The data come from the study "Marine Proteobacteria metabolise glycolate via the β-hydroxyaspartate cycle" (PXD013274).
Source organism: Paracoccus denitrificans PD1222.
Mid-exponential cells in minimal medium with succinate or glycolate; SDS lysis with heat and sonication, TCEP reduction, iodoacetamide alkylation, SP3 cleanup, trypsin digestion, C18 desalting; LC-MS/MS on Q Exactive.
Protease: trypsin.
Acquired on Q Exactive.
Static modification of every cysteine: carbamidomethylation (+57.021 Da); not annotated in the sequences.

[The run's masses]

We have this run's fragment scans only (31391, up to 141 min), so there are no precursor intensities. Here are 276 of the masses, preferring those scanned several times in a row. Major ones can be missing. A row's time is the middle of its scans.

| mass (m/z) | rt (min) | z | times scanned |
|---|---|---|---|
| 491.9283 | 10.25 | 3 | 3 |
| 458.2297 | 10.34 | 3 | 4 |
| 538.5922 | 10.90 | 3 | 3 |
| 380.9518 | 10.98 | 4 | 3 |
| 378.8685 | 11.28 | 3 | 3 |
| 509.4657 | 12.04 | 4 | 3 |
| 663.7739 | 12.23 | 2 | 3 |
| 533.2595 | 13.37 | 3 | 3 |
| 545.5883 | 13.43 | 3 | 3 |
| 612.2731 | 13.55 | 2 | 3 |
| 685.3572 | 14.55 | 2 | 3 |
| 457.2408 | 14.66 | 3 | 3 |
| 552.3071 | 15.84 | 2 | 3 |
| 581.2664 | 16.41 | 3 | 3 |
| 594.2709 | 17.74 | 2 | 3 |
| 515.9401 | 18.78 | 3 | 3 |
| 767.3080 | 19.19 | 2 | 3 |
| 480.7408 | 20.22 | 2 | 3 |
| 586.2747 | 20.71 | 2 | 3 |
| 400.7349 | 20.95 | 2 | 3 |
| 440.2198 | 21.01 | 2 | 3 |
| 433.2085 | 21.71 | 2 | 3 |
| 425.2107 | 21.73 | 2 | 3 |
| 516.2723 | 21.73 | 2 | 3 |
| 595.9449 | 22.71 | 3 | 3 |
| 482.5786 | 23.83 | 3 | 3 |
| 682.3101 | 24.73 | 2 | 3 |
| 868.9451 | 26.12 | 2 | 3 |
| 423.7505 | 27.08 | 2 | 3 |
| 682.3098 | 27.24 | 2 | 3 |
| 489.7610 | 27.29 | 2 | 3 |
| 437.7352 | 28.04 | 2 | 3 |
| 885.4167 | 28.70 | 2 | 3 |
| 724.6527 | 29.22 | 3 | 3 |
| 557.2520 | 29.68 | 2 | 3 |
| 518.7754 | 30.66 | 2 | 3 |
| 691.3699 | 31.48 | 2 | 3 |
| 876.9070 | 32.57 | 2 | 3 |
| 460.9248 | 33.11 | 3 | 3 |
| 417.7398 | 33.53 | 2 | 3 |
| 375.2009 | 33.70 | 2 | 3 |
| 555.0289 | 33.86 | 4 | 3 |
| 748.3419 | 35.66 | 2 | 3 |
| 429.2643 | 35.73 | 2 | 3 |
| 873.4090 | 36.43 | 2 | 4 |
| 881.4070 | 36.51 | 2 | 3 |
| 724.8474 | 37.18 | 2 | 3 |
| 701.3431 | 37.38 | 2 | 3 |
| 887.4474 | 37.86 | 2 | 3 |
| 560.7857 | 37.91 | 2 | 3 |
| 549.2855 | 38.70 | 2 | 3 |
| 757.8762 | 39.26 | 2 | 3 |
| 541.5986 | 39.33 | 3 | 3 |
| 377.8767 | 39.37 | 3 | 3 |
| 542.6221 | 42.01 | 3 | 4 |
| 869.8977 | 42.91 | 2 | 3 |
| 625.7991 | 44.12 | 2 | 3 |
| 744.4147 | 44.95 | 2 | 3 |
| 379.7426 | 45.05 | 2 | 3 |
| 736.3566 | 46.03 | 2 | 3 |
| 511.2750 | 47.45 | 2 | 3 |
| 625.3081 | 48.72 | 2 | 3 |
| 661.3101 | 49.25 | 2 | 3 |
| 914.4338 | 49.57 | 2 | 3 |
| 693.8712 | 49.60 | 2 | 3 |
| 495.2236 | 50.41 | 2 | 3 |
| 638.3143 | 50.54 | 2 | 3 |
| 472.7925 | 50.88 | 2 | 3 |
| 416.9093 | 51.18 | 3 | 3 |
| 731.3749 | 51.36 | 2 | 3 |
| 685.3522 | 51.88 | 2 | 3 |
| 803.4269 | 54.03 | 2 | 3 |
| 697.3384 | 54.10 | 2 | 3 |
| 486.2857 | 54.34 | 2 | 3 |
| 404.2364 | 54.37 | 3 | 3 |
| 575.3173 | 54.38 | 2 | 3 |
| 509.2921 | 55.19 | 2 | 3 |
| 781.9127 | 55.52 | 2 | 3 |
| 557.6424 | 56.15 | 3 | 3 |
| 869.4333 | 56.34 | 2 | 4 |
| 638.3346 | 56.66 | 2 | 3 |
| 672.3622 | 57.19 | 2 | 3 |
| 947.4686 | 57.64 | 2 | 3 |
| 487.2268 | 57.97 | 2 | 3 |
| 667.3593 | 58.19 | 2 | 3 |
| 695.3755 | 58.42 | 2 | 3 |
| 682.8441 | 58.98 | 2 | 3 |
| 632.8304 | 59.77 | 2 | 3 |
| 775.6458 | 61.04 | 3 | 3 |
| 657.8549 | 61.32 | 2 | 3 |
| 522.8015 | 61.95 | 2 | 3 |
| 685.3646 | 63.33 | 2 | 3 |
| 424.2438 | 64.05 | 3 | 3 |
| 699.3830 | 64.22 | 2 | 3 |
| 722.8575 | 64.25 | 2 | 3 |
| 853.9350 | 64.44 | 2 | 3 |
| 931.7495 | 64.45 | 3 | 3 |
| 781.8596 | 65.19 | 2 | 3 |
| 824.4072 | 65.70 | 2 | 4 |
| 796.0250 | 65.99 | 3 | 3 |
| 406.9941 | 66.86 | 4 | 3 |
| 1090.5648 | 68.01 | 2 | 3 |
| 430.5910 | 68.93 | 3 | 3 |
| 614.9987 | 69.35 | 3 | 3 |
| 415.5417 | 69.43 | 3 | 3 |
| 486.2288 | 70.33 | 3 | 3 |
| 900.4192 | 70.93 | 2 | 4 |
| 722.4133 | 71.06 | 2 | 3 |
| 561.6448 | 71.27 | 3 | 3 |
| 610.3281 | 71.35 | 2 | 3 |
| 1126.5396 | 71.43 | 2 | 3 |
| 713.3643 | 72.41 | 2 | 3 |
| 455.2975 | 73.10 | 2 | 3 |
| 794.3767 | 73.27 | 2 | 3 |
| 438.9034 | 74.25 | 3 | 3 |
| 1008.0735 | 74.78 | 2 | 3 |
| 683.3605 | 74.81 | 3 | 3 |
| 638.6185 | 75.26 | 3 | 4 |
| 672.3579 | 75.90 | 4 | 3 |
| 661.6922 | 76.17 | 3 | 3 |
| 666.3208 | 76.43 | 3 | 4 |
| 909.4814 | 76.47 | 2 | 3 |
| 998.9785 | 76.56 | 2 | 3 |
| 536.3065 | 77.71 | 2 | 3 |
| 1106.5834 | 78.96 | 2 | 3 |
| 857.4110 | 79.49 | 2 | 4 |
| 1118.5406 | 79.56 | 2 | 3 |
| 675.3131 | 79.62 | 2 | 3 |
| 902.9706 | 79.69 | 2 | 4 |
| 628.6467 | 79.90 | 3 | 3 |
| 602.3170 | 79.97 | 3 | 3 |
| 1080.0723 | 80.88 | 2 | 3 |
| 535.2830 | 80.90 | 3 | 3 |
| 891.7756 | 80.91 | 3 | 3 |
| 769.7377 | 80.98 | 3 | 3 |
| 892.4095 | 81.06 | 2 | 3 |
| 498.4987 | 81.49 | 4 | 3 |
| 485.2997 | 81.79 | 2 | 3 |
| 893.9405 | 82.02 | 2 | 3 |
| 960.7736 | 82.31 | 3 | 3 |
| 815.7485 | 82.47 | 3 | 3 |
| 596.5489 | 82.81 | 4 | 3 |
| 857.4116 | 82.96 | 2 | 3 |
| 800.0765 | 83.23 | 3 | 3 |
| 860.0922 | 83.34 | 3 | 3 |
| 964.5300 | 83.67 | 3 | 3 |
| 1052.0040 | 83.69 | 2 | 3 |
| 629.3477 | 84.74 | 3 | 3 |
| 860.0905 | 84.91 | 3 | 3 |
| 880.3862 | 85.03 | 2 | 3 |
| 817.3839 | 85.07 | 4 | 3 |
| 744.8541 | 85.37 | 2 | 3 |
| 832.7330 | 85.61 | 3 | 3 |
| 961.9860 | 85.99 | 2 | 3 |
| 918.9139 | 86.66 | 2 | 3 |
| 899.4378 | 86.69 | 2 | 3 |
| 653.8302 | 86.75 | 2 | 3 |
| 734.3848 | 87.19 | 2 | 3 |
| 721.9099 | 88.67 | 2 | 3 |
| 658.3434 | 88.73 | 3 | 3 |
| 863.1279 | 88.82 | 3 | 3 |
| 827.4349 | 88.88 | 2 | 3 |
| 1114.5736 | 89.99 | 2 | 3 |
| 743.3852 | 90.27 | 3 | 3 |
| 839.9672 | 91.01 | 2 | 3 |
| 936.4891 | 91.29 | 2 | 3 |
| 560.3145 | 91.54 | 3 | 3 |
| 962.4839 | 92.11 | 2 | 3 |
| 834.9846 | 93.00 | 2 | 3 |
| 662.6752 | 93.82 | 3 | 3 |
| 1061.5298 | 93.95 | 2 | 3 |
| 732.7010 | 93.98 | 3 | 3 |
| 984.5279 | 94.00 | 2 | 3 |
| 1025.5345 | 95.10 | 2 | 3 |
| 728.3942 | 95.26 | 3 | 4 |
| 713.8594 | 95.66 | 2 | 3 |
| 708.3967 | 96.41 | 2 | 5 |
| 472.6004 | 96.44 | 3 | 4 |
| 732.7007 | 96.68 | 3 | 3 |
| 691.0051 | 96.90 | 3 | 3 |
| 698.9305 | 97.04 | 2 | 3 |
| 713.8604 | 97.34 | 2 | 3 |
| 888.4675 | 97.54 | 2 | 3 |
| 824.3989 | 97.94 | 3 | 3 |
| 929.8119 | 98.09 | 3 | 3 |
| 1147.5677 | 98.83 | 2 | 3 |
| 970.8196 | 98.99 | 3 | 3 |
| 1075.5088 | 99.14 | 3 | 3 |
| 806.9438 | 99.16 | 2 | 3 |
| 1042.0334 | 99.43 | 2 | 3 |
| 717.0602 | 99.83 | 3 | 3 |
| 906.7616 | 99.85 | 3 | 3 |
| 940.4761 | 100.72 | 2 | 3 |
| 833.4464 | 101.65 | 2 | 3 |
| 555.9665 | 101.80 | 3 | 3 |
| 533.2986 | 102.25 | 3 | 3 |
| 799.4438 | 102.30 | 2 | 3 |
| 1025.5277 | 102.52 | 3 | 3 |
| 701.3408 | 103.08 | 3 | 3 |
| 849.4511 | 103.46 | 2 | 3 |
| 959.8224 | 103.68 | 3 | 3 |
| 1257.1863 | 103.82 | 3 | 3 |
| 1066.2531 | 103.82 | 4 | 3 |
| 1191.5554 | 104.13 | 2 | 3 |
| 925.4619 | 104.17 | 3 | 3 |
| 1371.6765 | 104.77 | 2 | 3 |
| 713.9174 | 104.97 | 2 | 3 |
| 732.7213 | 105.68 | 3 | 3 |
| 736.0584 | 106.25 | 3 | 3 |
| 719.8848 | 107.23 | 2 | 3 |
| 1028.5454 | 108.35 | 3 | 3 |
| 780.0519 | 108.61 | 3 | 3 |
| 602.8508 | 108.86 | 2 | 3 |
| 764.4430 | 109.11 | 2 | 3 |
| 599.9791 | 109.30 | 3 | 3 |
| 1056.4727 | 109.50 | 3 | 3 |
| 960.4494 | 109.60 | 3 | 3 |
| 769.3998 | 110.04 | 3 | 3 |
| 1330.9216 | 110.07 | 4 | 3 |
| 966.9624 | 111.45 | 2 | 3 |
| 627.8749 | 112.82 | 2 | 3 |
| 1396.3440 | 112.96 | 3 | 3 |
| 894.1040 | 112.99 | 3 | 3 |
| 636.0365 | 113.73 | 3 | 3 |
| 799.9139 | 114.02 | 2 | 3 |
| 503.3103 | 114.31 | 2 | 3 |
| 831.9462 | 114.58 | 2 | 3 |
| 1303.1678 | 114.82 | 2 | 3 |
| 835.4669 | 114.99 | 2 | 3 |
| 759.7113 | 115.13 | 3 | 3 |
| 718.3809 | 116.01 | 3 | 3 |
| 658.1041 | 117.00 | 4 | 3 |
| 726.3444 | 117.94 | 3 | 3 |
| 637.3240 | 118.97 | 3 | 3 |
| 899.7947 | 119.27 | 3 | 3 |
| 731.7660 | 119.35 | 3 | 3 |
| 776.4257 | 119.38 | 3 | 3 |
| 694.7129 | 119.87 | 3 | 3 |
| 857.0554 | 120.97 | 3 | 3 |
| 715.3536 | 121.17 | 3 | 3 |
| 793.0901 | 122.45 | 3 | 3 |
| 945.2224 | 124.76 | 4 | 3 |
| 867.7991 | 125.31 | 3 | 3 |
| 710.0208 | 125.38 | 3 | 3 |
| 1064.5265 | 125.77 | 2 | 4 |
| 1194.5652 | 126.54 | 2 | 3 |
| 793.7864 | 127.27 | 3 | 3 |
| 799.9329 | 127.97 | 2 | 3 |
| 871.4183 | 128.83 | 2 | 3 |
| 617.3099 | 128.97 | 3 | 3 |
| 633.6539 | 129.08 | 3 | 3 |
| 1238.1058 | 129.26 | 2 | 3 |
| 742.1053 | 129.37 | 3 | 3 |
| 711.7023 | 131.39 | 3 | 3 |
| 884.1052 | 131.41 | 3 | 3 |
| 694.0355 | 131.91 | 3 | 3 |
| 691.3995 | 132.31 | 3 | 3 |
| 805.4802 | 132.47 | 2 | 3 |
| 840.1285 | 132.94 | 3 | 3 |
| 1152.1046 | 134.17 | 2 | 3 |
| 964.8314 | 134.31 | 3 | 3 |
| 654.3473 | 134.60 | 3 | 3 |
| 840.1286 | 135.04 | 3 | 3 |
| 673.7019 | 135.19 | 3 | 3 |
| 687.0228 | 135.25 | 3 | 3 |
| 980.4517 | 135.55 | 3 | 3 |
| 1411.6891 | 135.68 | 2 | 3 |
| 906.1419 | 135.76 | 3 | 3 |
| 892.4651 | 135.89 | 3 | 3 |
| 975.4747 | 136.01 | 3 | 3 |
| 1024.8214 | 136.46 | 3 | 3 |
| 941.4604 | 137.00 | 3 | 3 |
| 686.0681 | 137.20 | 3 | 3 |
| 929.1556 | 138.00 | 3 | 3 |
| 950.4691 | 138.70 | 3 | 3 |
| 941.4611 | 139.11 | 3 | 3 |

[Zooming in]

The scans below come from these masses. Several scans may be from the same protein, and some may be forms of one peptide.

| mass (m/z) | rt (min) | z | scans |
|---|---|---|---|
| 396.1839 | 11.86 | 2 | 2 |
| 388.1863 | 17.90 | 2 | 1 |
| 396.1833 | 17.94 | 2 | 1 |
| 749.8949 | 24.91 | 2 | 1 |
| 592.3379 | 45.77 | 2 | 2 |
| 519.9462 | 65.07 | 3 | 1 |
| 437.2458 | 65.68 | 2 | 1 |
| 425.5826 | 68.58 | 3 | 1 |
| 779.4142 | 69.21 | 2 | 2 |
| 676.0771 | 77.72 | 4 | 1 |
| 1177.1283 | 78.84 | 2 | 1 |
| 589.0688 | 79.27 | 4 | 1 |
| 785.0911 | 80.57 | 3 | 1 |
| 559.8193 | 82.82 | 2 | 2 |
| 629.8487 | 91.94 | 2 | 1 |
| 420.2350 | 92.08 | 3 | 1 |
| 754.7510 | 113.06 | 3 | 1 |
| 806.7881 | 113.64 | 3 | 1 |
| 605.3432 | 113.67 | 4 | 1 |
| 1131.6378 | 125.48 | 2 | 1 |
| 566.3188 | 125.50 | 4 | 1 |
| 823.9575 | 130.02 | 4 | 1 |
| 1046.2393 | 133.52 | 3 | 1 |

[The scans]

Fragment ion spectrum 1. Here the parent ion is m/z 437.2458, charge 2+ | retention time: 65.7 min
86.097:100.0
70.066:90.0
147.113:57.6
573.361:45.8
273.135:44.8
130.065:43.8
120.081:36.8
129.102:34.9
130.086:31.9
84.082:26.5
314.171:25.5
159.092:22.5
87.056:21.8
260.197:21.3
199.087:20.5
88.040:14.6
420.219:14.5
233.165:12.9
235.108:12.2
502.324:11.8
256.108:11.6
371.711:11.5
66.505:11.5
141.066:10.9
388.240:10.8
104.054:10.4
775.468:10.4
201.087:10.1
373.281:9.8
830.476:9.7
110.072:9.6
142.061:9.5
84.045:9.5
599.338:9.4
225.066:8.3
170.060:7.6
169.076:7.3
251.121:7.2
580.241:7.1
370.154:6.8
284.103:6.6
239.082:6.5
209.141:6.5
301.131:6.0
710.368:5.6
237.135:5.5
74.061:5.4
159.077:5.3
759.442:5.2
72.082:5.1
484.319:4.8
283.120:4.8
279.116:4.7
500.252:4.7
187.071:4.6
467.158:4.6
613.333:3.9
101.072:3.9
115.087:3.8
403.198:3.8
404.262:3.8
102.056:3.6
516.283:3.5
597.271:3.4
Peak annotations: 147.113 y1 +K, 260.197 y2 +I, 373.281 y3 +L, 502.324 y4 +E, 573.361 y5 +A, 759.442 y6 +W, 301.131 b2 +NW, 129.102 y1-H2O, 130.086 y1-NH3, 484.319 y4-H2O, 371.711 y6-NH3 2+, 283.120 b2-H2O, 284.103 b2-NH3, 597.271 b5-NH3, 87.056 a1, 273.135 a2, 201.087 internal-AE, 314.171 internal-AEL, 500.252 internal-WAEL, 84.045 imm E-H2O, 84.082 imm K-NH3, 86.097 imm L/I, 102.056 imm E, 159.092 imm W
Possible peptides: {"NWAELIK": "99%"}

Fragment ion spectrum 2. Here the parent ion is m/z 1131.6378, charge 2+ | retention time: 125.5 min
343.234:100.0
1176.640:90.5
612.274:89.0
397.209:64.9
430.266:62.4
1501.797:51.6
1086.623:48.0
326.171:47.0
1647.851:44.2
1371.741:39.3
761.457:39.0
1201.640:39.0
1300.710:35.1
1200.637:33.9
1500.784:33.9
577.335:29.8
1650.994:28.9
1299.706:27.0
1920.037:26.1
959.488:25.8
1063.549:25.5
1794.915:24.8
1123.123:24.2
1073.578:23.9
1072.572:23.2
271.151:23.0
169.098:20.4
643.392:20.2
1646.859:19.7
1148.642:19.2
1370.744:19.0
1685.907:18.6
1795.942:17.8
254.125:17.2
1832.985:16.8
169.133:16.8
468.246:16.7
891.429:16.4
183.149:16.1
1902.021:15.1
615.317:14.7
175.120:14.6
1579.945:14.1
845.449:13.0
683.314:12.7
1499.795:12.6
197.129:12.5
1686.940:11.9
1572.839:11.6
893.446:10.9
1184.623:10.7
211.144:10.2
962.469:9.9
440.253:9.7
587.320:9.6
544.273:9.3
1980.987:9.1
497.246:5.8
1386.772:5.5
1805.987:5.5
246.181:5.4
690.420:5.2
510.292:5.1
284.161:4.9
Peak annotations: 246.181 y2 +VK, 343.234 y3 +P, 430.266 y4 +S, 577.335 y5 +F, 690.420 y6 +I, 761.457 y7 +A, 1086.623 y10 +PID, 1579.945 y15, 1650.994 y16 +A, 271.151 b2 +NR, 497.246 b4 +PE, 612.274 b5 +D, 683.314 b6 +A, 893.446 b8 +PI, 1063.549 b10 +GL, 1176.640 b11 +I, 1386.772 b13 +PI, 1501.797 b14 +D, 1572.839 b15 +A, 1685.907 b16 +I, 1832.985 b17 +F, 1920.037 b18 +S, 254.125 b2-NH3, 1902.021 b18-H2O, 1148.642 a11, 1123.123 precursor-NH3 2+, 169.098 internal-AP, 169.133 internal-PV-CO, 183.149 internal-PI-CO, 197.129 internal-PV, 211.144 internal-PI, 284.161 internal-SPV, 326.171 internal-PID, 397.209 internal-DAPI, 510.292 internal-PIDAI
Possible peptides: {"NRPEDAPIGLIPIDAIFSPVK": "90%"}

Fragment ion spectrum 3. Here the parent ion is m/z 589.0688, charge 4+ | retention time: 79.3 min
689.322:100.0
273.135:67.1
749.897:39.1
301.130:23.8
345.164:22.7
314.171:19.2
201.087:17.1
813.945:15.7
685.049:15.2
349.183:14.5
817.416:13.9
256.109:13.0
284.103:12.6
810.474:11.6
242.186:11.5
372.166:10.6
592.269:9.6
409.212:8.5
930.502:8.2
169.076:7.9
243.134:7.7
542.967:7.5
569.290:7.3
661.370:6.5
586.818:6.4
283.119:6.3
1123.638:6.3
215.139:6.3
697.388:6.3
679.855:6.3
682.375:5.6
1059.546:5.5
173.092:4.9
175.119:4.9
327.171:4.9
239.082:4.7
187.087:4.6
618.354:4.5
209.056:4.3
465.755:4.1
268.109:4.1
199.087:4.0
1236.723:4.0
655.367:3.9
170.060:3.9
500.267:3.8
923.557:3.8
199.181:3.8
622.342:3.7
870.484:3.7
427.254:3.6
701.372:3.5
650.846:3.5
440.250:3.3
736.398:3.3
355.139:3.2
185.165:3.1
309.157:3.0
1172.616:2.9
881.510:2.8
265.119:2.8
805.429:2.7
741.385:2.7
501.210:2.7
Peak annotations: 175.119 y1 +R, 349.183 y3 +SS, 592.269 y6 +GAD, 689.322 y7 +P, 345.164 y7 2+, 817.416 y8 +K, 409.212 y8 2+, 930.502 y9 +I, 465.755 y9 2+, 1059.546 y10 +E, 586.818 y11 2+ +L, 650.846 y12 2+ +Q, 701.372 y13 2+ +T, 749.897 y14 2+ +P, 500.267 y14 3+, 813.945 y15 2+ +K, 542.967 y15 3+, 870.484 y16 2+ +I, 618.354 y17 3+ +L, 661.370 y18 3+ +E, 685.049 y19 3+ +A, 301.130 b2 +NW, 372.166 b3 +A, 501.210 b4 +E, 741.385 y14-NH3 2+, 805.429 y15-NH3 2+, 283.119 b2-H2O, 284.103 b2-NH3, 355.139 b3-NH3, 273.135 a2, 173.092 internal-AE-CO, 201.087 internal-AE, 215.139 internal-EL-CO, 242.186 internal-IK, 243.134 internal-EL, 314.171 internal-AEL, 427.254 internal-AELI, 440.250 internal-PTQL, 569.290 internal-PTQLE, 682.375 internal-PTQLEI
Possible peptides: {"NWAELIKPTQLEIKPGADSSR": "99%"}

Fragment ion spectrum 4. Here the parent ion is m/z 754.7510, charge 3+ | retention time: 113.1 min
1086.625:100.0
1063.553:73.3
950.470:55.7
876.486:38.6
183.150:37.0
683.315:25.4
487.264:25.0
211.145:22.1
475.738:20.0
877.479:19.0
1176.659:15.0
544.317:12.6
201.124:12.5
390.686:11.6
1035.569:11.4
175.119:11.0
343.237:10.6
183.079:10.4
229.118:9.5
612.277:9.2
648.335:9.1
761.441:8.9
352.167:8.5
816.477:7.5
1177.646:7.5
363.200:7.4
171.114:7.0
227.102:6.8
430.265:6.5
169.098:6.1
Same neutral mass as scan 2, at another charge, but 12 min earlier. Shared peaks include scan 2's b5, b6, b10, b11, y3, y4, y7 and y10.
Peak annotations: 343.237 y3 +PVK, 430.265 y4 +S, 761.441 y7 +AIF, 876.486 y8 +D, 1086.625 y10 +PI, 612.277 b5, 683.315 b6 +A, 390.686 b7 2+ +P, 950.470 b9 +IG, 475.738 b9 2+, 1063.553 b10 +L, 1176.659 b11 +I, 169.098 internal-AP, 171.114 internal-IG, 183.150 internal-PI-CO, 201.124 internal-ID-CO, 211.145 internal-PI, 227.102 internal-PE, 229.118 internal-ID
Possible peptides: {"NRPEDAPIGLIPIDAIFSPVK": "90%"}

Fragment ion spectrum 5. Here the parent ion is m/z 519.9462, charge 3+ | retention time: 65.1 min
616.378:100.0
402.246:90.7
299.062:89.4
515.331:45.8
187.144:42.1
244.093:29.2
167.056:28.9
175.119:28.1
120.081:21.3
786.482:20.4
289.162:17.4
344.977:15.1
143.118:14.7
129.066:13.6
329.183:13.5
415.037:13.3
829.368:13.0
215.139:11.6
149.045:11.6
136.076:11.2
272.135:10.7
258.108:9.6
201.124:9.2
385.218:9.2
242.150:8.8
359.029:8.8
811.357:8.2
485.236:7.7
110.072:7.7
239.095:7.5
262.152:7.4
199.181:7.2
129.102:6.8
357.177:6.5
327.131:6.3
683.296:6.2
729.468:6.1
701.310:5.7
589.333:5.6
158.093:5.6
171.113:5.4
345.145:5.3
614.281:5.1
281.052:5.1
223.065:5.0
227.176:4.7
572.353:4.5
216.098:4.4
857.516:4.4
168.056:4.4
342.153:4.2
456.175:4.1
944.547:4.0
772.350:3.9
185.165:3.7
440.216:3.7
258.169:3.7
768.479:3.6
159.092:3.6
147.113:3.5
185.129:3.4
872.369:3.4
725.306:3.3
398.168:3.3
Peak annotations: 175.119 y1 +R, 289.162 y2 +N, 402.246 y3 +L, 515.331 y4 +I, 258.169 y4 2+, 616.378 y5 +T, 729.468 y6 +I, 786.482 y7 +G, 857.516 y8 +A, 944.547 y9 +S, 129.066 b2 +AG, 244.093 b3 +D, 357.177 b4 +I, 485.236 b5 +Q, 614.281 b6 +E, 701.310 b7 +S, 772.350 b8 +A, 829.368 b9 +G, 158.093 y1-NH3, 272.135 y2-NH3, 385.218 y3-NH3, 768.479 y7-H2O, 683.296 b7-H2O, 811.357 b9-H2O, 216.098 a3, 329.183 a4, 143.118 internal-GI-CO, 171.113 internal-GI, 187.144 internal-IT-CO, 199.181 internal-IL-CO, 215.139 internal-IT, 227.176 internal-IL, 242.150 internal-IQ, 258.108 internal-QE
Possible peptides: {"AGDIQESAGITILNR": "99%"}

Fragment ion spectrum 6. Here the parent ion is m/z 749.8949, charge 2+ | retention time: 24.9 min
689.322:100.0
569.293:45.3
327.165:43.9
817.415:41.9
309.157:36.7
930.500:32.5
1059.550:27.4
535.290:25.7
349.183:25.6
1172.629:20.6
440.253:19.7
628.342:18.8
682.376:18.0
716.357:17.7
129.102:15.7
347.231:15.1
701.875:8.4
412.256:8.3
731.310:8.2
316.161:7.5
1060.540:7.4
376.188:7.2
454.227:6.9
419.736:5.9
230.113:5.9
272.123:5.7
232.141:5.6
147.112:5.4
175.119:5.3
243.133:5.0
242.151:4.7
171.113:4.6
Compared with scan 3, the neutral mass is about 854.47 Da lighter. Recurring here: that scan's y1, y3, y7, y8, y9 and y10.
Peak annotations: 175.119 y1 +R, 349.183 y3 +SS, 689.322 y7, 817.415 y8 +K, 930.500 y9 +I, 1059.550 y10 +E, 1172.629 y11 +L, 327.165 b3 +PTQ, 440.253 b4 +L, 569.293 b5 +E, 682.376 b6 +I, 309.157 b3-H2O, 171.113 a2, 412.256 a4, 230.113 internal-TQ, 242.151 internal-QL, 243.133 internal-LE
Possible peptides: {"PTQLEIKPGADSSR": "99%"}

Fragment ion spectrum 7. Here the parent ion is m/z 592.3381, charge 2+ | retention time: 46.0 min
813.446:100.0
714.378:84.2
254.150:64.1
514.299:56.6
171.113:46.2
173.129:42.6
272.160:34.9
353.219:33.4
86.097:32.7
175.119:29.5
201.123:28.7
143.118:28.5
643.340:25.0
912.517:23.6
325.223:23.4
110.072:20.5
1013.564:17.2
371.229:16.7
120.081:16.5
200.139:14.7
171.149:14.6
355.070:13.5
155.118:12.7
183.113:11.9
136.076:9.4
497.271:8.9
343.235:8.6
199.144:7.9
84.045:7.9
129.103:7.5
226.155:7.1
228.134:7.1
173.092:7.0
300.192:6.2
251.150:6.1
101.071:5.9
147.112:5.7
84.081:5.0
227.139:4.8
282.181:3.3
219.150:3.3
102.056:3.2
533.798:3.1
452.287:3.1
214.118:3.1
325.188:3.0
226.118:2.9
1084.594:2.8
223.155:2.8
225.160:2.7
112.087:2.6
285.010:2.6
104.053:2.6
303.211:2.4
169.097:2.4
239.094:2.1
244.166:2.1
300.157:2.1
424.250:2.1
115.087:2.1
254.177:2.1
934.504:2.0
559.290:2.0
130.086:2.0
Peak annotations: 175.119 y1 +R, 514.299 y4 +PLE, 643.340 y5 +E, 714.378 y6 +A, 813.446 y7 +V, 912.517 y8 +V, 1013.564 y9 +T, 1084.594 y10 +A, 171.113 b2 +VA, 272.160 b3 +T, 371.229 b4 +V, 497.271 y4-NH3, 533.798 y10-H2O 2+, 254.150 b3-H2O, 353.219 b4-H2O, 452.287 b5-H2O, 143.118 a2, 244.166 a3, 343.235 a4, 171.149 internal-VV-CO, 173.092 internal-AT, 173.129 internal-TV-CO, 183.113 internal-TV-H2O, 199.144 internal-VV, 201.123 internal-TV, 282.181 internal-TVV-H2O, 300.157 internal-VAE, 300.192 internal-TVV, 84.045 imm E-H2O, 86.097 imm L/I, 102.056 imm E, 112.087 imm R-NH3
Possible peptides: {"VATVVAEPLER": "99%"}

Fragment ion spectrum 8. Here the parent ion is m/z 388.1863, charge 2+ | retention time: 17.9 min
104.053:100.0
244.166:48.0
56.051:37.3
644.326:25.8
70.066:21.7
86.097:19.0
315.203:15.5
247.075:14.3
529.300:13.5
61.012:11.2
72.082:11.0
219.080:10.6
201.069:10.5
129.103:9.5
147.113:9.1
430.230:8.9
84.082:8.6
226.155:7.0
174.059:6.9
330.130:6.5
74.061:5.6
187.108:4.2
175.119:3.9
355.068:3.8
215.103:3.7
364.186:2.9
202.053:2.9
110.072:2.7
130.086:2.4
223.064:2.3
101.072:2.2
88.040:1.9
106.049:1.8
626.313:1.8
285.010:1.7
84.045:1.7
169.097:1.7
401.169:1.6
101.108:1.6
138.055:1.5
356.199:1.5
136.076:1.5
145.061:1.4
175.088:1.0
Peak annotations: 147.113 y1 +K, 244.166 y2 +P, 315.203 y3 +A, 430.230 y4 +D, 529.300 y5 +V, 644.326 y6 +D, 247.075 b2 +MD, 129.103 y1-H2O, 130.086 y1-NH3, 226.155 y2-H2O, 626.313 y6-H2O, 219.080 a2, 169.097 internal-AP, 187.108 internal-DV-CO, 215.103 internal-DV, 330.130 internal-DVD, 401.169 internal-DVDA, 70.066 imm P, 72.082 imm V, 84.082 imm K-NH3, 88.040 imm D, 101.108 imm K, 104.053 imm M
Possible peptides: {"MDVDAPK": "99%"}

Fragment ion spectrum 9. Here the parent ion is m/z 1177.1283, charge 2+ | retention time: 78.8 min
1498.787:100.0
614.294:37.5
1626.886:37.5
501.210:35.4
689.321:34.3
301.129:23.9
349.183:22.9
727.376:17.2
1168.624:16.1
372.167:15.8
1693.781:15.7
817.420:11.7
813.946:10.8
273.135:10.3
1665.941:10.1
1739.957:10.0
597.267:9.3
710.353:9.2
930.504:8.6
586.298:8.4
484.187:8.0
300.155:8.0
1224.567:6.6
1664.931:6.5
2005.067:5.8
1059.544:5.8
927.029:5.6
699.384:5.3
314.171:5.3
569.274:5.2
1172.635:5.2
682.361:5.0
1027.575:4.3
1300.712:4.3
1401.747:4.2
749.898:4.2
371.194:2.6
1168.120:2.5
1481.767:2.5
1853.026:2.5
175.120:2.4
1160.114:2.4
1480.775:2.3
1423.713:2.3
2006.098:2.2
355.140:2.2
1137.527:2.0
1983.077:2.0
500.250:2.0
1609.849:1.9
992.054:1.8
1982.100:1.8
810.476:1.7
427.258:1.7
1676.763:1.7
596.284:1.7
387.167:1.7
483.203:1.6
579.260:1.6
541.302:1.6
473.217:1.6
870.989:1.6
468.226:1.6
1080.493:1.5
The same neutral mass as scan 3, in a different charge state and at about the same time. Recurring here: scan 3's y1, y3, y7, y8, y9, y10, y14 2+ and y15 2+.
Peak annotations: 175.120 y1 +R, 349.183 y3 +SS, 689.321 y7, 817.420 y8 +K, 930.504 y9 +I, 1059.544 y10 +E, 1172.635 y11 +L, 1401.747 y13 +TQ, 1498.787 y14 +P, 749.898 y14 2+, 1626.886 y15 +K, 813.946 y15 2+, 1739.957 y16 +I, 1853.026 y17 +L, 927.029 y17 2+, 1982.100 y18 +E, 301.129 b2 +NW, 372.167 b3 +A, 501.210 b4 +E, 614.294 b5 +L, 727.376 b6 +I, 1664.931 b14, 2005.067 b18, 1480.775 y14-H2O, 1481.767 y14-NH3, 1609.849 y15-NH3, 355.140 b3-NH3, 483.203 b4-H2O, 484.187 b4-NH3, 596.284 b5-H2O, 597.267 b5-NH3, 710.353 b6-NH3, 273.135 a2, 473.217 a4, 586.298 a5, 699.384 a6, 1168.120 precursor-H2O 2+, 1168.624 precursor-NH3 2+, 314.171 internal-AEL, 371.194 internal-QLE, 387.167 internal-WAE, 427.258 internal-AELI, 500.250 internal-WAEL, 1665.941 b14 iso1
Possible peptides: {"NWAELIKPTQLEIKPGADSSR": "99%"}

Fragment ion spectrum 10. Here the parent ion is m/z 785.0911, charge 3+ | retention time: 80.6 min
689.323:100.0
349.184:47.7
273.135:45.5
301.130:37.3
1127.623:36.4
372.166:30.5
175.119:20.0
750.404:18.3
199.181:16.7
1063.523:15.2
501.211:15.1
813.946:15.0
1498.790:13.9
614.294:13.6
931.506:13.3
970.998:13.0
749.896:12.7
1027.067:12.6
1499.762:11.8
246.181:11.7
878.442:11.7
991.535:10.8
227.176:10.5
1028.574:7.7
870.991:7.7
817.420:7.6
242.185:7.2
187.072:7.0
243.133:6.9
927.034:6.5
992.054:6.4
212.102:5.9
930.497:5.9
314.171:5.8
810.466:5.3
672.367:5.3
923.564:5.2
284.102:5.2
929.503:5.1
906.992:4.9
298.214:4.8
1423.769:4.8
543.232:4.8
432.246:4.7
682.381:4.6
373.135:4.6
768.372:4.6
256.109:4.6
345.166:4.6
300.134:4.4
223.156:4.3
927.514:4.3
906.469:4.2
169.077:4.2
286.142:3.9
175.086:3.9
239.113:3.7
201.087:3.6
The same neutral mass as scan 3, in a different charge state. The peaks in common include scan 3's y1, y3, y7, y7 2+, y8, y9, y14 2+ and y15 2+.
Peak annotations: 175.119 y1 +R, 349.184 y3 +SS, 689.323 y7, 345.166 y7 2+, 817.420 y8 +K, 930.497 y9 +I, 1498.790 y14, 749.896 y14 2+, 813.946 y15 2+ +K, 927.034 y17 2+ +LI, 1027.067 y19 2+ +AE, 301.130 b2 +NW, 372.166 b3 +A, 501.211 b4 +E, 614.294 b5 +L, 1423.769 b12, 284.102 b2-NH3, 273.135 a2, 187.072 internal-AD, 199.181 internal-LI-CO, 201.087 internal-AE, 227.176 internal-LI, 242.185 internal-IK, 243.133 internal-EL, 314.171 internal-AEL, 682.381 internal-PTQLEI, 750.404 y14 2+ iso1
Possible peptides: {"NWAELIKPTQLEIKPGADSSR": "99%"}

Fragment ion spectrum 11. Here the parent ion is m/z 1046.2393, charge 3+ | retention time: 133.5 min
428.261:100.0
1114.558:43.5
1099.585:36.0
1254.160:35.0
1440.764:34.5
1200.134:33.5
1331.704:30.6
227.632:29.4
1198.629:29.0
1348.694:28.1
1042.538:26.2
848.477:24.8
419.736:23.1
Peak annotations: 428.261 y4, 848.477 y8, 1114.558 y10 +HE, 1440.764 y13 +NVL, 1042.538 y19 2+, 1198.629 y23 2+, 1254.160 y24-NH3 2+
Possible peptides: {"VLLSSLQGAAITSVQIDNVLHEFSSVPGVR": "60%"}

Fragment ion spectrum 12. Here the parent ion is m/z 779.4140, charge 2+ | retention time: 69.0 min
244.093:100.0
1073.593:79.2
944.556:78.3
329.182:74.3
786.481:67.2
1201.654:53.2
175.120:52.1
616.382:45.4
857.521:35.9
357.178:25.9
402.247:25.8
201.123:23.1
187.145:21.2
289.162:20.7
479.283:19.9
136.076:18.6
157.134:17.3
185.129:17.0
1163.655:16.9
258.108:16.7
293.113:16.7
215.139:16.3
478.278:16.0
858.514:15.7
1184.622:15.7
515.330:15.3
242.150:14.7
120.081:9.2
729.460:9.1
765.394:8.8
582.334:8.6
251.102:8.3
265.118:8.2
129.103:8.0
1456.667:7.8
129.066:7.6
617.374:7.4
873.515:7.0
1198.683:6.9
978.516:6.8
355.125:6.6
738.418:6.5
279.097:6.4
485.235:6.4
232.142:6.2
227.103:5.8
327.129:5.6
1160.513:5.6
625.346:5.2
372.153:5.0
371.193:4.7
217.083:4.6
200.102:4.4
The same neutral mass as scan 5, at another charge, but 4 min later. Recurring here: scan 5's y2, y3, y4, y5, y6, y7, y8 and y9.
Peak annotations: 175.120 y1 +R, 289.162 y2 +N, 402.247 y3 +L, 515.330 y4 +I, 616.382 y5 +T, 729.460 y6 +I, 786.481 y7 +G, 857.521 y8 +A, 944.556 y9 +S, 1073.593 y10 +E, 1201.654 y11 +Q, 129.066 b2 +AG, 244.093 b3 +D, 357.178 b4 +I, 485.235 b5 +Q, 1184.622 y11-NH3, 329.182 a4, 187.145 internal-IT-CO, 215.139 internal-IT, 217.083 internal-ES, 242.150 internal-IQ, 258.108 internal-QE, 371.193 internal-IQE
Possible peptides: {"AGDIQESAGITILNR": "99%"}

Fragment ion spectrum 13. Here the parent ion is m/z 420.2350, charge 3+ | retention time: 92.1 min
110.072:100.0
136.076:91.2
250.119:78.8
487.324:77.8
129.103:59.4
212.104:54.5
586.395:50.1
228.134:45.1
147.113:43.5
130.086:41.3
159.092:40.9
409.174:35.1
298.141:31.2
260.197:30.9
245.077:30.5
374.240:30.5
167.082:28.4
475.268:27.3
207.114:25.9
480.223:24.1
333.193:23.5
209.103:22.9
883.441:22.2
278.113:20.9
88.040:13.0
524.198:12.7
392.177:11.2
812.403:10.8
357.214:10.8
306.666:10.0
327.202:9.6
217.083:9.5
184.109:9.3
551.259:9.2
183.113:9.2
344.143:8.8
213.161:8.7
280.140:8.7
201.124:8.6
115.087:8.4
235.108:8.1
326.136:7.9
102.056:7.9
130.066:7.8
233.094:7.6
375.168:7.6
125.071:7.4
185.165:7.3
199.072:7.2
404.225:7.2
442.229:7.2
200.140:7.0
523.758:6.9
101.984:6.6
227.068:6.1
Peak annotations: 147.113 y1 +K, 260.197 y2 +L, 374.240 y3 +N, 487.324 y4 +L, 586.395 y5 +V, 245.077 b2 +ED, 344.143 b3 +V, 129.103 y1-H2O, 130.086 y1-NH3, 357.214 y3-NH3, 227.068 b2-H2O, 326.136 b3-H2O, 102.056 a1, 217.083 a2, 327.202 internal-VLN, 88.040 imm D
Possible peptides: {"EDVTDIVLNLK": "99%"}

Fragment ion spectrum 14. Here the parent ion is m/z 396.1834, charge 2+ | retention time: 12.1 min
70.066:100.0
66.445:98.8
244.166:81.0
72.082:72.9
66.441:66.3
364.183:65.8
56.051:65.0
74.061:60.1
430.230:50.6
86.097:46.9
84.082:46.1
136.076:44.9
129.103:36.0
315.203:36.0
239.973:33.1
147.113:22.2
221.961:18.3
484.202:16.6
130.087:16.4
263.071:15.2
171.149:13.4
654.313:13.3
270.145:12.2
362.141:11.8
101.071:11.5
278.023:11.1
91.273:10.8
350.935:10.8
Compared with scan 8, the neutral mass is about 15.99 Da heavier. Recurring here: that scan's y1, y2, y3 and y4. Moved by the same mass: that scan's b2 to 263.071.
Peak annotations: 147.113 y1 +K, 244.166 y2 +P, 315.203 y3 +A, 430.230 y4 +D, 263.071 b2 +M(+15.99)D, 362.141 b3 +V, 129.103 y1-H2O, 130.087 y1-NH3, 484.202 b5-CH4SO, 364.183 precursor-CH4SO 2+, 70.066 imm P, 72.082 imm V, 84.082 imm K-NH3
Possible peptides: {"M(+15.99)DVDAPK": "99%"}

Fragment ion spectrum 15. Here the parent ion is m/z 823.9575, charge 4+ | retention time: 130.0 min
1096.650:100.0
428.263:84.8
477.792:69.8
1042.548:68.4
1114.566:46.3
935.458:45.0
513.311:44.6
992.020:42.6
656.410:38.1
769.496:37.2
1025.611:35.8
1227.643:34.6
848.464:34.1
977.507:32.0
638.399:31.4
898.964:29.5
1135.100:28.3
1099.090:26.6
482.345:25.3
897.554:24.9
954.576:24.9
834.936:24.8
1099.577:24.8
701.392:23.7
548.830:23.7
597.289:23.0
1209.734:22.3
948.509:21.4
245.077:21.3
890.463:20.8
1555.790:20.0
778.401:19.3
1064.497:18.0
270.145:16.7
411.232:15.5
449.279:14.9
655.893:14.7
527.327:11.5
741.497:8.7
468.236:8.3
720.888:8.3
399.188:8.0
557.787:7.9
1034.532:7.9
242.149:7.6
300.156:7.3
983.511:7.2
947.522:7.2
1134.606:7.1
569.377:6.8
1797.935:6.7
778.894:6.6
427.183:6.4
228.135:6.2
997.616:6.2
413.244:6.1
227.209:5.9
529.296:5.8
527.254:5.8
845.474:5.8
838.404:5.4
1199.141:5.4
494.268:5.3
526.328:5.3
Peak annotations: 428.263 y4, 527.327 y5 +V, 701.392 y7 +SS, 848.464 y8 +F, 977.507 y9 +E, 1114.566 y10 +H, 557.787 y10 2+, 1227.643 y11 +L, 720.888 y13 2+ +NV, 1555.790 y14 +D, 778.401 y14 2+, 834.936 y15 2+ +I, 898.964 y16 2+ +Q, 948.509 y17 2+ +V, 992.020 y18 2+ +S, 1042.548 y19 2+ +T, 1099.090 y20 2+ +I, 1134.606 y21 2+ +A, 482.345 b4, 569.377 b5 +S, 656.410 b6 +S, 769.496 b7 +L, 897.554 b8 +Q, 449.279 b8 2+, 954.576 b9 +G, 477.792 b9 2+, 1025.611 b10 +A, 513.311 b10 2+, 1096.650 b11 +A, 548.830 b11 2+, 1209.734 b12 +I, 655.893 b13 2+ +T, 411.232 y4-NH3, 890.463 y16-NH3 2+, 983.511 y18-NH3 2+, 638.399 b6-H2O, 741.497 a7, 997.616 a10, 228.135 internal-VQ, 242.149 internal-LQ
Possible peptides: {"RVLLSSLQGAAITSVQIDNVLHEFSSVPGVR": "99%"}

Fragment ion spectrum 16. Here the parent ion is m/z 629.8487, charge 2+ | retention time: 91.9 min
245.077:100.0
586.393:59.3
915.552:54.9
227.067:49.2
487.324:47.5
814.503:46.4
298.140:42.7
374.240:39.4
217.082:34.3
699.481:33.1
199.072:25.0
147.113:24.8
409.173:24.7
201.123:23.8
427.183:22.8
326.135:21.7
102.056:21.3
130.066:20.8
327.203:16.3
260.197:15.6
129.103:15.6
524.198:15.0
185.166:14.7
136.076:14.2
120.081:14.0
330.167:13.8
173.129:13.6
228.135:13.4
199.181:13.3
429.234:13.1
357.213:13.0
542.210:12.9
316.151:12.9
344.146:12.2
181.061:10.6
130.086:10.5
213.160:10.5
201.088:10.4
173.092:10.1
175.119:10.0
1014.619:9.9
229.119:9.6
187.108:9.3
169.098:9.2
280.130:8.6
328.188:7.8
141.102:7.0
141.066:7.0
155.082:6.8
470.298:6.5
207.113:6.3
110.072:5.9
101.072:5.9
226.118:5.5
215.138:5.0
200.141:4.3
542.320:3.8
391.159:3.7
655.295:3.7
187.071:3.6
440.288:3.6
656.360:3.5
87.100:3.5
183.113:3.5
The same neutral mass as scan 13, at another charge and at about the same time. The peaks in common include that scan's b2, b3, y1, y2, y3, y4 and y5.
Peak annotations: 147.113 y1 +K, 260.197 y2 +L, 374.240 y3 +N, 487.324 y4 +L, 586.393 y5 +V, 699.481 y6 +I, 814.503 y7 +D, 915.552 y8 +T, 1014.619 y9 +V, 245.077 b2 +ED, 344.146 b3 +V, 129.103 y1-H2O, 130.086 y1-NH3, 357.213 y3-NH3, 470.298 y4-NH3, 227.067 b2-H2O, 326.135 b3-H2O, 427.183 b4-H2O, 542.210 b5-H2O, 655.295 b6-H2O, 102.056 a1, 217.082 a2, 316.151 a3, 173.129 internal-VT-CO, 183.113 internal-VT-H2O, 185.166 internal-IV-CO, 200.141 internal-LN-CO, 201.123 internal-VT, 213.160 internal-IV, 228.135 internal-LN, 229.119 internal-DI, 327.203 internal-VLN, 328.188 internal-DIV, 330.167 internal-TDI, 429.234 internal-VTDI, 440.288 internal-IVLN
Possible peptides: {"EDVTDIVLNLK": "99%"}

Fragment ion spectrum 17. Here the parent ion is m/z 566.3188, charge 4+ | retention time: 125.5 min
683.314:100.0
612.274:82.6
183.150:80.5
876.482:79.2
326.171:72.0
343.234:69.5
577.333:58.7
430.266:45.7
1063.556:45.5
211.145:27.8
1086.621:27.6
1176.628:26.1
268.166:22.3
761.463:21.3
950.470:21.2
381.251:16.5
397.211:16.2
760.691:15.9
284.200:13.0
Same neutral mass as scan 4, at another charge, but 12 min later. The peaks in common include scan 4's b5, b6, b9, b10, y3, y4, y8 and y10.
Peak annotations: 343.234 y3 +PVK, 430.266 y4 +S, 577.333 y5 +F, 761.463 y7 +AI, 876.482 y8 +D, 1086.621 y10 +PI, 612.274 b5, 683.314 b6 +A, 950.470 b9 +PIG, 1063.556 b10 +L, 1176.628 b11 +I, 183.150 internal-PI-CO, 211.145 internal-PI, 268.166 internal-PIG, 326.171 internal-PID, 381.251 internal-PIGL, 397.211 internal-DAPI
Possible peptides: {"NRPEDAPIGLIPIDAIFSPVK": "99%"}

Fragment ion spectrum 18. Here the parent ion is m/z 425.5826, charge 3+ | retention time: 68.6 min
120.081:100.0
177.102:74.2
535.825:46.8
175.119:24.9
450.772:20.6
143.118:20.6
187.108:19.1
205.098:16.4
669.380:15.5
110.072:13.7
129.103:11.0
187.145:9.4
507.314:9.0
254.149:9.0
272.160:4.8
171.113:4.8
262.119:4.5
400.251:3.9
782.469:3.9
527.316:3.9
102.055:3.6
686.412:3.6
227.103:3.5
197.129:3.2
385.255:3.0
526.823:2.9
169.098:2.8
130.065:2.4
Peak annotations: 175.119 y1 +R, 686.412 y6, 400.251 y7 2+ +L, 450.772 y8 2+ +T, 507.314 y9 2+ +L, 535.825 y10 2+ +G, 205.098 b2 +GF, 262.119 b3 +G, 669.380 y6-NH3, 782.469 y7-NH3, 526.823 y10-H2O 2+, 527.316 y10-NH3 2+, 177.102 a2, 143.118 internal-GL-CO, 171.113 internal-GL, 254.149 internal-GLT-H2O, 272.160 internal-GLT, 120.081 imm F
Possible peptides: {"GFGLTLGNALRR": "99%"}

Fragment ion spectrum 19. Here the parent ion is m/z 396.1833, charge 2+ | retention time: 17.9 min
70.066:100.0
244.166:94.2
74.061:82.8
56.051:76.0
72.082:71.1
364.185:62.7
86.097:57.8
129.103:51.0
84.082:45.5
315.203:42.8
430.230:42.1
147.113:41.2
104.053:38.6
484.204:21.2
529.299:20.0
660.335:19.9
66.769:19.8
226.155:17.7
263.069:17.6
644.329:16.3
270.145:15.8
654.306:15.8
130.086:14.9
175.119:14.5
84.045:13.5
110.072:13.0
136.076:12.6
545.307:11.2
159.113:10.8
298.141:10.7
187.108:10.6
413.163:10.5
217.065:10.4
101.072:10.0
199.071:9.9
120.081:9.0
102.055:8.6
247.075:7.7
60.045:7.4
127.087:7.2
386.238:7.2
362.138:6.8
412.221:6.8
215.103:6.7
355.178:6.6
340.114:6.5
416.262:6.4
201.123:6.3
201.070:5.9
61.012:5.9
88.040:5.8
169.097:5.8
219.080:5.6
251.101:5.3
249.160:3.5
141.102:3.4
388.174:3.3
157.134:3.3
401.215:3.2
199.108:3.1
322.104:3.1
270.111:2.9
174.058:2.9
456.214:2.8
Same precursor as scan 14, but 6 min later. Shared peaks include scan 14's b2, b3, y1, y2, y3 and y4.
Peak annotations: 147.113 y1 +K, 244.166 y2 +P, 315.203 y3 +A, 430.230 y4 +D, 529.299 y5 +V, 644.329 y6 +D, 263.069 b2 +M(+15.99)D, 362.138 b3 +V, 129.103 y1-H2O, 130.086 y1-NH3, 226.155 y2-H2O, 412.221 y4-H2O, 199.071 b2-CH4SO, 298.141 b3-CH4SO, 484.204 b5-CH4SO, 364.185 precursor-CH4SO 2+, 141.102 internal-AP-CO, 169.097 internal-AP, 187.108 internal-DV-CO, 215.103 internal-DV, 70.066 imm P, 72.082 imm V, 84.082 imm K-NH3, 88.040 imm D, 104.053 imm M
Possible peptides: {"M(+15.99)DVDAPK": "99%"}

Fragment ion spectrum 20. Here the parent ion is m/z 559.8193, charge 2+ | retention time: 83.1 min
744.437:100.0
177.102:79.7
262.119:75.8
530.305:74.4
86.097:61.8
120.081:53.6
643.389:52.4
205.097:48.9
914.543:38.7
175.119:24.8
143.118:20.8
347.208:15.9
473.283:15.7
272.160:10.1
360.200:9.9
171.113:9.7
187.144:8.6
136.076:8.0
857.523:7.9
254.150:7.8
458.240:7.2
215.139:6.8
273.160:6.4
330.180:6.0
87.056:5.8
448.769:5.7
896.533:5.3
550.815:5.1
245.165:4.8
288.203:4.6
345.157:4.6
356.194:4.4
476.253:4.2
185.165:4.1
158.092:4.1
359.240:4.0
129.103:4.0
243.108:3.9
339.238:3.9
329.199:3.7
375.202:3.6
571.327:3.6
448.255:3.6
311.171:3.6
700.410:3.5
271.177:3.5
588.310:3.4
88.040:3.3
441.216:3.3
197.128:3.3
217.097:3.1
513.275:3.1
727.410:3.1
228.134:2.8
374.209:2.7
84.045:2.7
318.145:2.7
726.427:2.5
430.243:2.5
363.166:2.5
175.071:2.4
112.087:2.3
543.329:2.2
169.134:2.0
Against scan 18, the neutral mass is about 156.10 Da lighter. Shared peaks include that scan's b2, b3 and y1. Shifted by that mass: scan 18's y6 to 530.305 (y5 here).
Peak annotations: 175.119 y1 +R, 288.203 y2 +L, 359.240 y3 +A, 473.283 y4 +N, 530.305 y5 +G, 643.389 y6 +L, 744.437 y7 +T, 857.523 y8 +L, 914.543 y9 +G, 205.097 b2 +GF, 262.119 b3 +G, 375.202 b4 +L, 476.253 b5 +T, 158.092 y1-NH3, 271.177 y2-NH3, 513.275 y5-NH3, 726.427 y7-H2O, 727.410 y7-NH3, 896.533 y9-H2O, 448.769 y9-H2O 2+, 458.240 b5-H2O, 571.327 b6-H2O, 177.102 a2, 347.208 a4, 448.255 a5, 550.815 precursor-H2O 2+, 143.118 internal-GL-CO, 171.113 internal-GL, 187.144 internal-LT-CO, 197.128 internal-LT-H2O, 215.139 internal-LT, 243.108 internal-GNA, 254.150 internal-GLT-H2O, 272.160 internal-GLT, 356.194 internal-LGNA, 86.097 imm L/I, 87.056 imm N, 112.087 imm R-NH3, 120.081 imm F
Possible peptides: {"GFGLTLGNALR": "99%"}

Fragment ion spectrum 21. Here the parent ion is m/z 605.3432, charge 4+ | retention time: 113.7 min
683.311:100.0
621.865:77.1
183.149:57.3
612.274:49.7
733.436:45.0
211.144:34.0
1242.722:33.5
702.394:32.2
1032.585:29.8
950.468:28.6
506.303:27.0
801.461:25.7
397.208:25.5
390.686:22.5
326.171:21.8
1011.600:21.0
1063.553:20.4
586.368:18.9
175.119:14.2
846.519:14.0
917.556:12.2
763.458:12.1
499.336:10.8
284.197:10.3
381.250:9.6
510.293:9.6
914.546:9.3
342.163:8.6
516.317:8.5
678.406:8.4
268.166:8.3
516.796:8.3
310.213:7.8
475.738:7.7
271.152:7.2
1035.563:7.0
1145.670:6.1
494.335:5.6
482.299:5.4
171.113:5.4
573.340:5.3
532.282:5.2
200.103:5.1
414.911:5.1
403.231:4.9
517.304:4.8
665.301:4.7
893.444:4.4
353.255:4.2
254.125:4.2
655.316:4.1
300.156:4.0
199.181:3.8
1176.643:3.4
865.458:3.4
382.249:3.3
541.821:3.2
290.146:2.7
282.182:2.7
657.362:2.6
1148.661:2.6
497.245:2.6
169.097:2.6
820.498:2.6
Relative to scan 2, this peptide measures about 156.08 Da heavier. Recurring here: that scan's b2, b4, b5, b6, b8, b10 and b11. Shifted by that mass: scan 2's y6 to 846.519 (y7 here), y7 to 917.556 (y8 here), y10 to 1242.722 (y11 here).
Peak annotations: 175.119 y1 +R, 499.336 y4 +PVK, 586.368 y5 +S, 733.436 y6 +F, 846.519 y7 +I, 917.556 y8 +A, 1032.585 y9 +D, 516.796 y9 2+, 1145.670 y10 +I, 573.340 y10 2+, 1242.722 y11 +P, 621.865 y11 2+, 414.911 y11 3+, 678.406 y12 2+ +I, 763.458 y14 2+ +GL, 271.152 b2 +NR, 497.245 b4 +PE, 612.274 b5 +D, 683.311 b6 +A, 342.163 b6 2+, 390.686 b7 2+ +P, 893.444 b8 +I, 950.468 b9 +G, 475.738 b9 2+, 1063.553 b10 +L, 532.282 b10 2+, 1176.643 b11 +I, 254.125 b2-NH3, 665.301 b6-H2O, 655.316 a6, 865.458 a8, 1035.563 a10, 169.097 internal-AP, 171.113 internal-IG, 183.149 internal-PI-CO, 211.144 internal-PI, 268.166 internal-PIG, 282.182 internal-API, 284.197 internal-IGL, 300.156 internal-IDA, 326.171 internal-PID, 381.250 internal-PIGL, 397.208 internal-DAPI, 494.335 internal-PIGLI, 510.293 internal-PIDAI, 657.362 internal-PIDAIF
Possible peptides: {"NRPEDAPIGLIPIDAIFSPVKR": "99%"}
Likely interfering peptide: GAAPLVWLLDR (2+, m/z 605.85): 200.103 b3, 290.146 y2, 403.231 y3, 516.317 y4, 702.394 y5, 801.461 y6, 914.546 y7, 1011.600 y8

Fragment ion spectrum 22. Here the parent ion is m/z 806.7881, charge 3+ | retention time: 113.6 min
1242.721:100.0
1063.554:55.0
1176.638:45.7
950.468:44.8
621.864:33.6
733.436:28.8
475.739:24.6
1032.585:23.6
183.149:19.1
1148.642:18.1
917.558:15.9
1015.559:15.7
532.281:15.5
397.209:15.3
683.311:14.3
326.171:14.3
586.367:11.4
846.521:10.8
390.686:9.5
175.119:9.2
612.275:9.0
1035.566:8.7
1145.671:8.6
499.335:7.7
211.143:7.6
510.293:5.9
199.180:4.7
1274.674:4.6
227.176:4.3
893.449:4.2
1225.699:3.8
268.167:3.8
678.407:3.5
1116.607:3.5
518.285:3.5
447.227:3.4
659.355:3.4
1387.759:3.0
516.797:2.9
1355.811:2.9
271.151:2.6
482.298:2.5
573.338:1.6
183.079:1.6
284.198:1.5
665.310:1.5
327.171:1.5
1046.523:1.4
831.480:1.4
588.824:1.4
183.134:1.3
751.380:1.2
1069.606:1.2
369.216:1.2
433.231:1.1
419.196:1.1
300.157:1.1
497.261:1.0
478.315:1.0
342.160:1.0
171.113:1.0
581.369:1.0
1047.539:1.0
The same neutral mass as scan 21, at another charge and at about the same time. Recurring here: that scan's y8, y9, y9 2+, y10, y10 2+, y11, y11 2+ and y12 2+.
Peak annotations: 175.119 y1 +R, 499.335 y4 +PVK, 586.367 y5 +S, 733.436 y6 +F, 846.521 y7 +I, 917.558 y8 +A, 1032.585 y9 +D, 516.797 y9 2+, 1145.671 y10 +I, 573.338 y10 2+, 1242.721 y11 +P, 621.864 y11 2+, 1355.811 y12 +I, 678.407 y12 2+, 271.151 b2 +NR, 612.275 b5 +PED, 683.311 b6 +A, 342.160 b6 2+, 390.686 b7 2+ +P, 893.449 b8 +I, 447.227 b8 2+, 950.468 b9 +G, 475.739 b9 2+, 1063.554 b10 +L, 532.281 b10 2+, 1176.638 b11 +I, 588.824 b11 2+, 1015.559 y9-NH3, 1225.699 y11-NH3, 1046.523 b10-NH3, 1035.566 a10, 1148.642 a11, 171.113 internal-IG, 183.149 internal-PI-CO, 199.180 internal-LI-CO, 211.143 internal-PI, 227.176 internal-LI, 268.167 internal-PIG, 284.198 internal-IGL, 300.157 internal-IDA, 326.171 internal-PID, 397.209 internal-DAPI, 510.293 internal-PIDAI
Possible peptides: {"NRPEDAPIGLIPIDAIFSPVKR": "99%"}

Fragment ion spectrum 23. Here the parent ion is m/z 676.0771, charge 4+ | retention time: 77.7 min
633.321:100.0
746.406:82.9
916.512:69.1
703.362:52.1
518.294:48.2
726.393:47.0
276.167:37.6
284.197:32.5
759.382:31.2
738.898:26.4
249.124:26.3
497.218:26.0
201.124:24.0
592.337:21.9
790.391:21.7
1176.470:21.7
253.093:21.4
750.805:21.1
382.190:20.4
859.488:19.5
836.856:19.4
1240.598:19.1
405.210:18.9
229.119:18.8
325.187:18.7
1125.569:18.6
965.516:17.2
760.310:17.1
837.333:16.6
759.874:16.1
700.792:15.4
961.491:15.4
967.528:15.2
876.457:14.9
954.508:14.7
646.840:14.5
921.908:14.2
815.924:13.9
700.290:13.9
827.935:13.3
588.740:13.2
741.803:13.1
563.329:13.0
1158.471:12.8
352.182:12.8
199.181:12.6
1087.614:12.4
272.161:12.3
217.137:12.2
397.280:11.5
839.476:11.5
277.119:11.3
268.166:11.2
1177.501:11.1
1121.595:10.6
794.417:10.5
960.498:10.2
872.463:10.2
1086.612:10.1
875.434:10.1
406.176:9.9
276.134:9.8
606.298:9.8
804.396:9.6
Peak annotations: 276.167 y2 +TR, 405.210 y3 +E, 518.294 y4 +I, 633.321 y5 +D, 746.406 y6 +L, 859.488 y7 +L, 916.512 y8 +G, 1086.612 y10 +GL, 592.337 y11 2+ +P, 961.491 y19 2+, 382.190 b3 +MIH, 497.218 b4 +D, 1176.470 b11, 588.740 b11 2+, 836.856 b17 2+, 921.908 b19 2+ +LG, 1158.471 b11-H2O, 700.290 b14-H2O 2+, 750.805 b15-H2O 2+, 217.137 a2, 201.124 internal-LD-CO, 229.119 internal-LD, 253.093 internal-HD, 268.166 internal-PGL, 284.197 internal-LGL, 325.187 internal-PGLG, 397.280 internal-LGLL, 700.792 b14-H2O 2+ iso1, 1087.614 y10 iso1
Possible peptides: {"MIHDPEGHDGSPGSTPGLGLLDIETR": "99%"}

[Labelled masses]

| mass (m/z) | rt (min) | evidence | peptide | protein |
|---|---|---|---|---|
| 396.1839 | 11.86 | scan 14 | M(+15.99)DVDAPK | rpoA |
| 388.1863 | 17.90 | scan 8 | MDVDAPK | rpoA |
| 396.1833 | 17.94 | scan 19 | M(+15.99)DVDAPK | rpoA |
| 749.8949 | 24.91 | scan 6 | PTQLEIKPGADSSR | rpoA |
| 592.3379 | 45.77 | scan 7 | VATVVAEPLER | rpoA |
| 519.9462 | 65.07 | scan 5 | AGDIQESAGITILNR | rpoA |
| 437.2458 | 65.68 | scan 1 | NWAELIK | rpoA |
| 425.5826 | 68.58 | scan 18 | GFGLTLGNALRR | rpoA |
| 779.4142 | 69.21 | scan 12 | AGDIQESAGITILNR | rpoA |
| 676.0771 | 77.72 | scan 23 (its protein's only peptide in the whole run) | MIHDPEGHDGSPGSTPGLGLLDIETR | cobQ (rests on one peptide) |
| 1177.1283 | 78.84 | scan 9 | NWAELIKPTQLEIKPGADSSR | rpoA |
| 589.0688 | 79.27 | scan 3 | NWAELIKPTQLEIKPGADSSR | rpoA |
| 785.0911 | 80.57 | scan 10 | NWAELIKPTQLEIKPGADSSR | rpoA |
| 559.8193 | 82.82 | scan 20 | GFGLTLGNALR | rpoA |
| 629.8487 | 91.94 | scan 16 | EDVTDIVLNLK | rpoA |
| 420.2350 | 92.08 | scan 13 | EDVTDIVLNLK | rpoA |
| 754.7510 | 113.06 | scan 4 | NRPEDAPIGLIPIDAIFSPVK | rpoA |
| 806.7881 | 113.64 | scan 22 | NRPEDAPIGLIPIDAIFSPVKR | rpoA |
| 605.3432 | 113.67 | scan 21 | NRPEDAPIGLIPIDAIFSPVKR | rpoA |
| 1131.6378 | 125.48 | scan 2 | NRPEDAPIGLIPIDAIFSPVK | rpoA |
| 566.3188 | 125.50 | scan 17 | NRPEDAPIGLIPIDAIFSPVK | rpoA |
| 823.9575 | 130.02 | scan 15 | RVLLSSLQGAAITSVQIDNVLHEFSSVPGVR | rpoA |
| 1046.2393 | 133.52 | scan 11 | VLLSSLQGAAITSVQIDNVLHEFSSVPGVR (uncertain) | rpoA, if the peptide is right |

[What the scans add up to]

- Scans 1, 2, 3, 4, 5, 6, 7, 8, 9, 10, 12, 13, 14, 15, 16, 17, 18, 19, 20, 21 and 22: 12 peptides of DNA-directed RNA polymerase subunit alpha (rpoA, A1B052). These scans cover residues 5-89, 95-101, 115-129 and 160-181 of its 338 residues. Scan 11 may belong here too.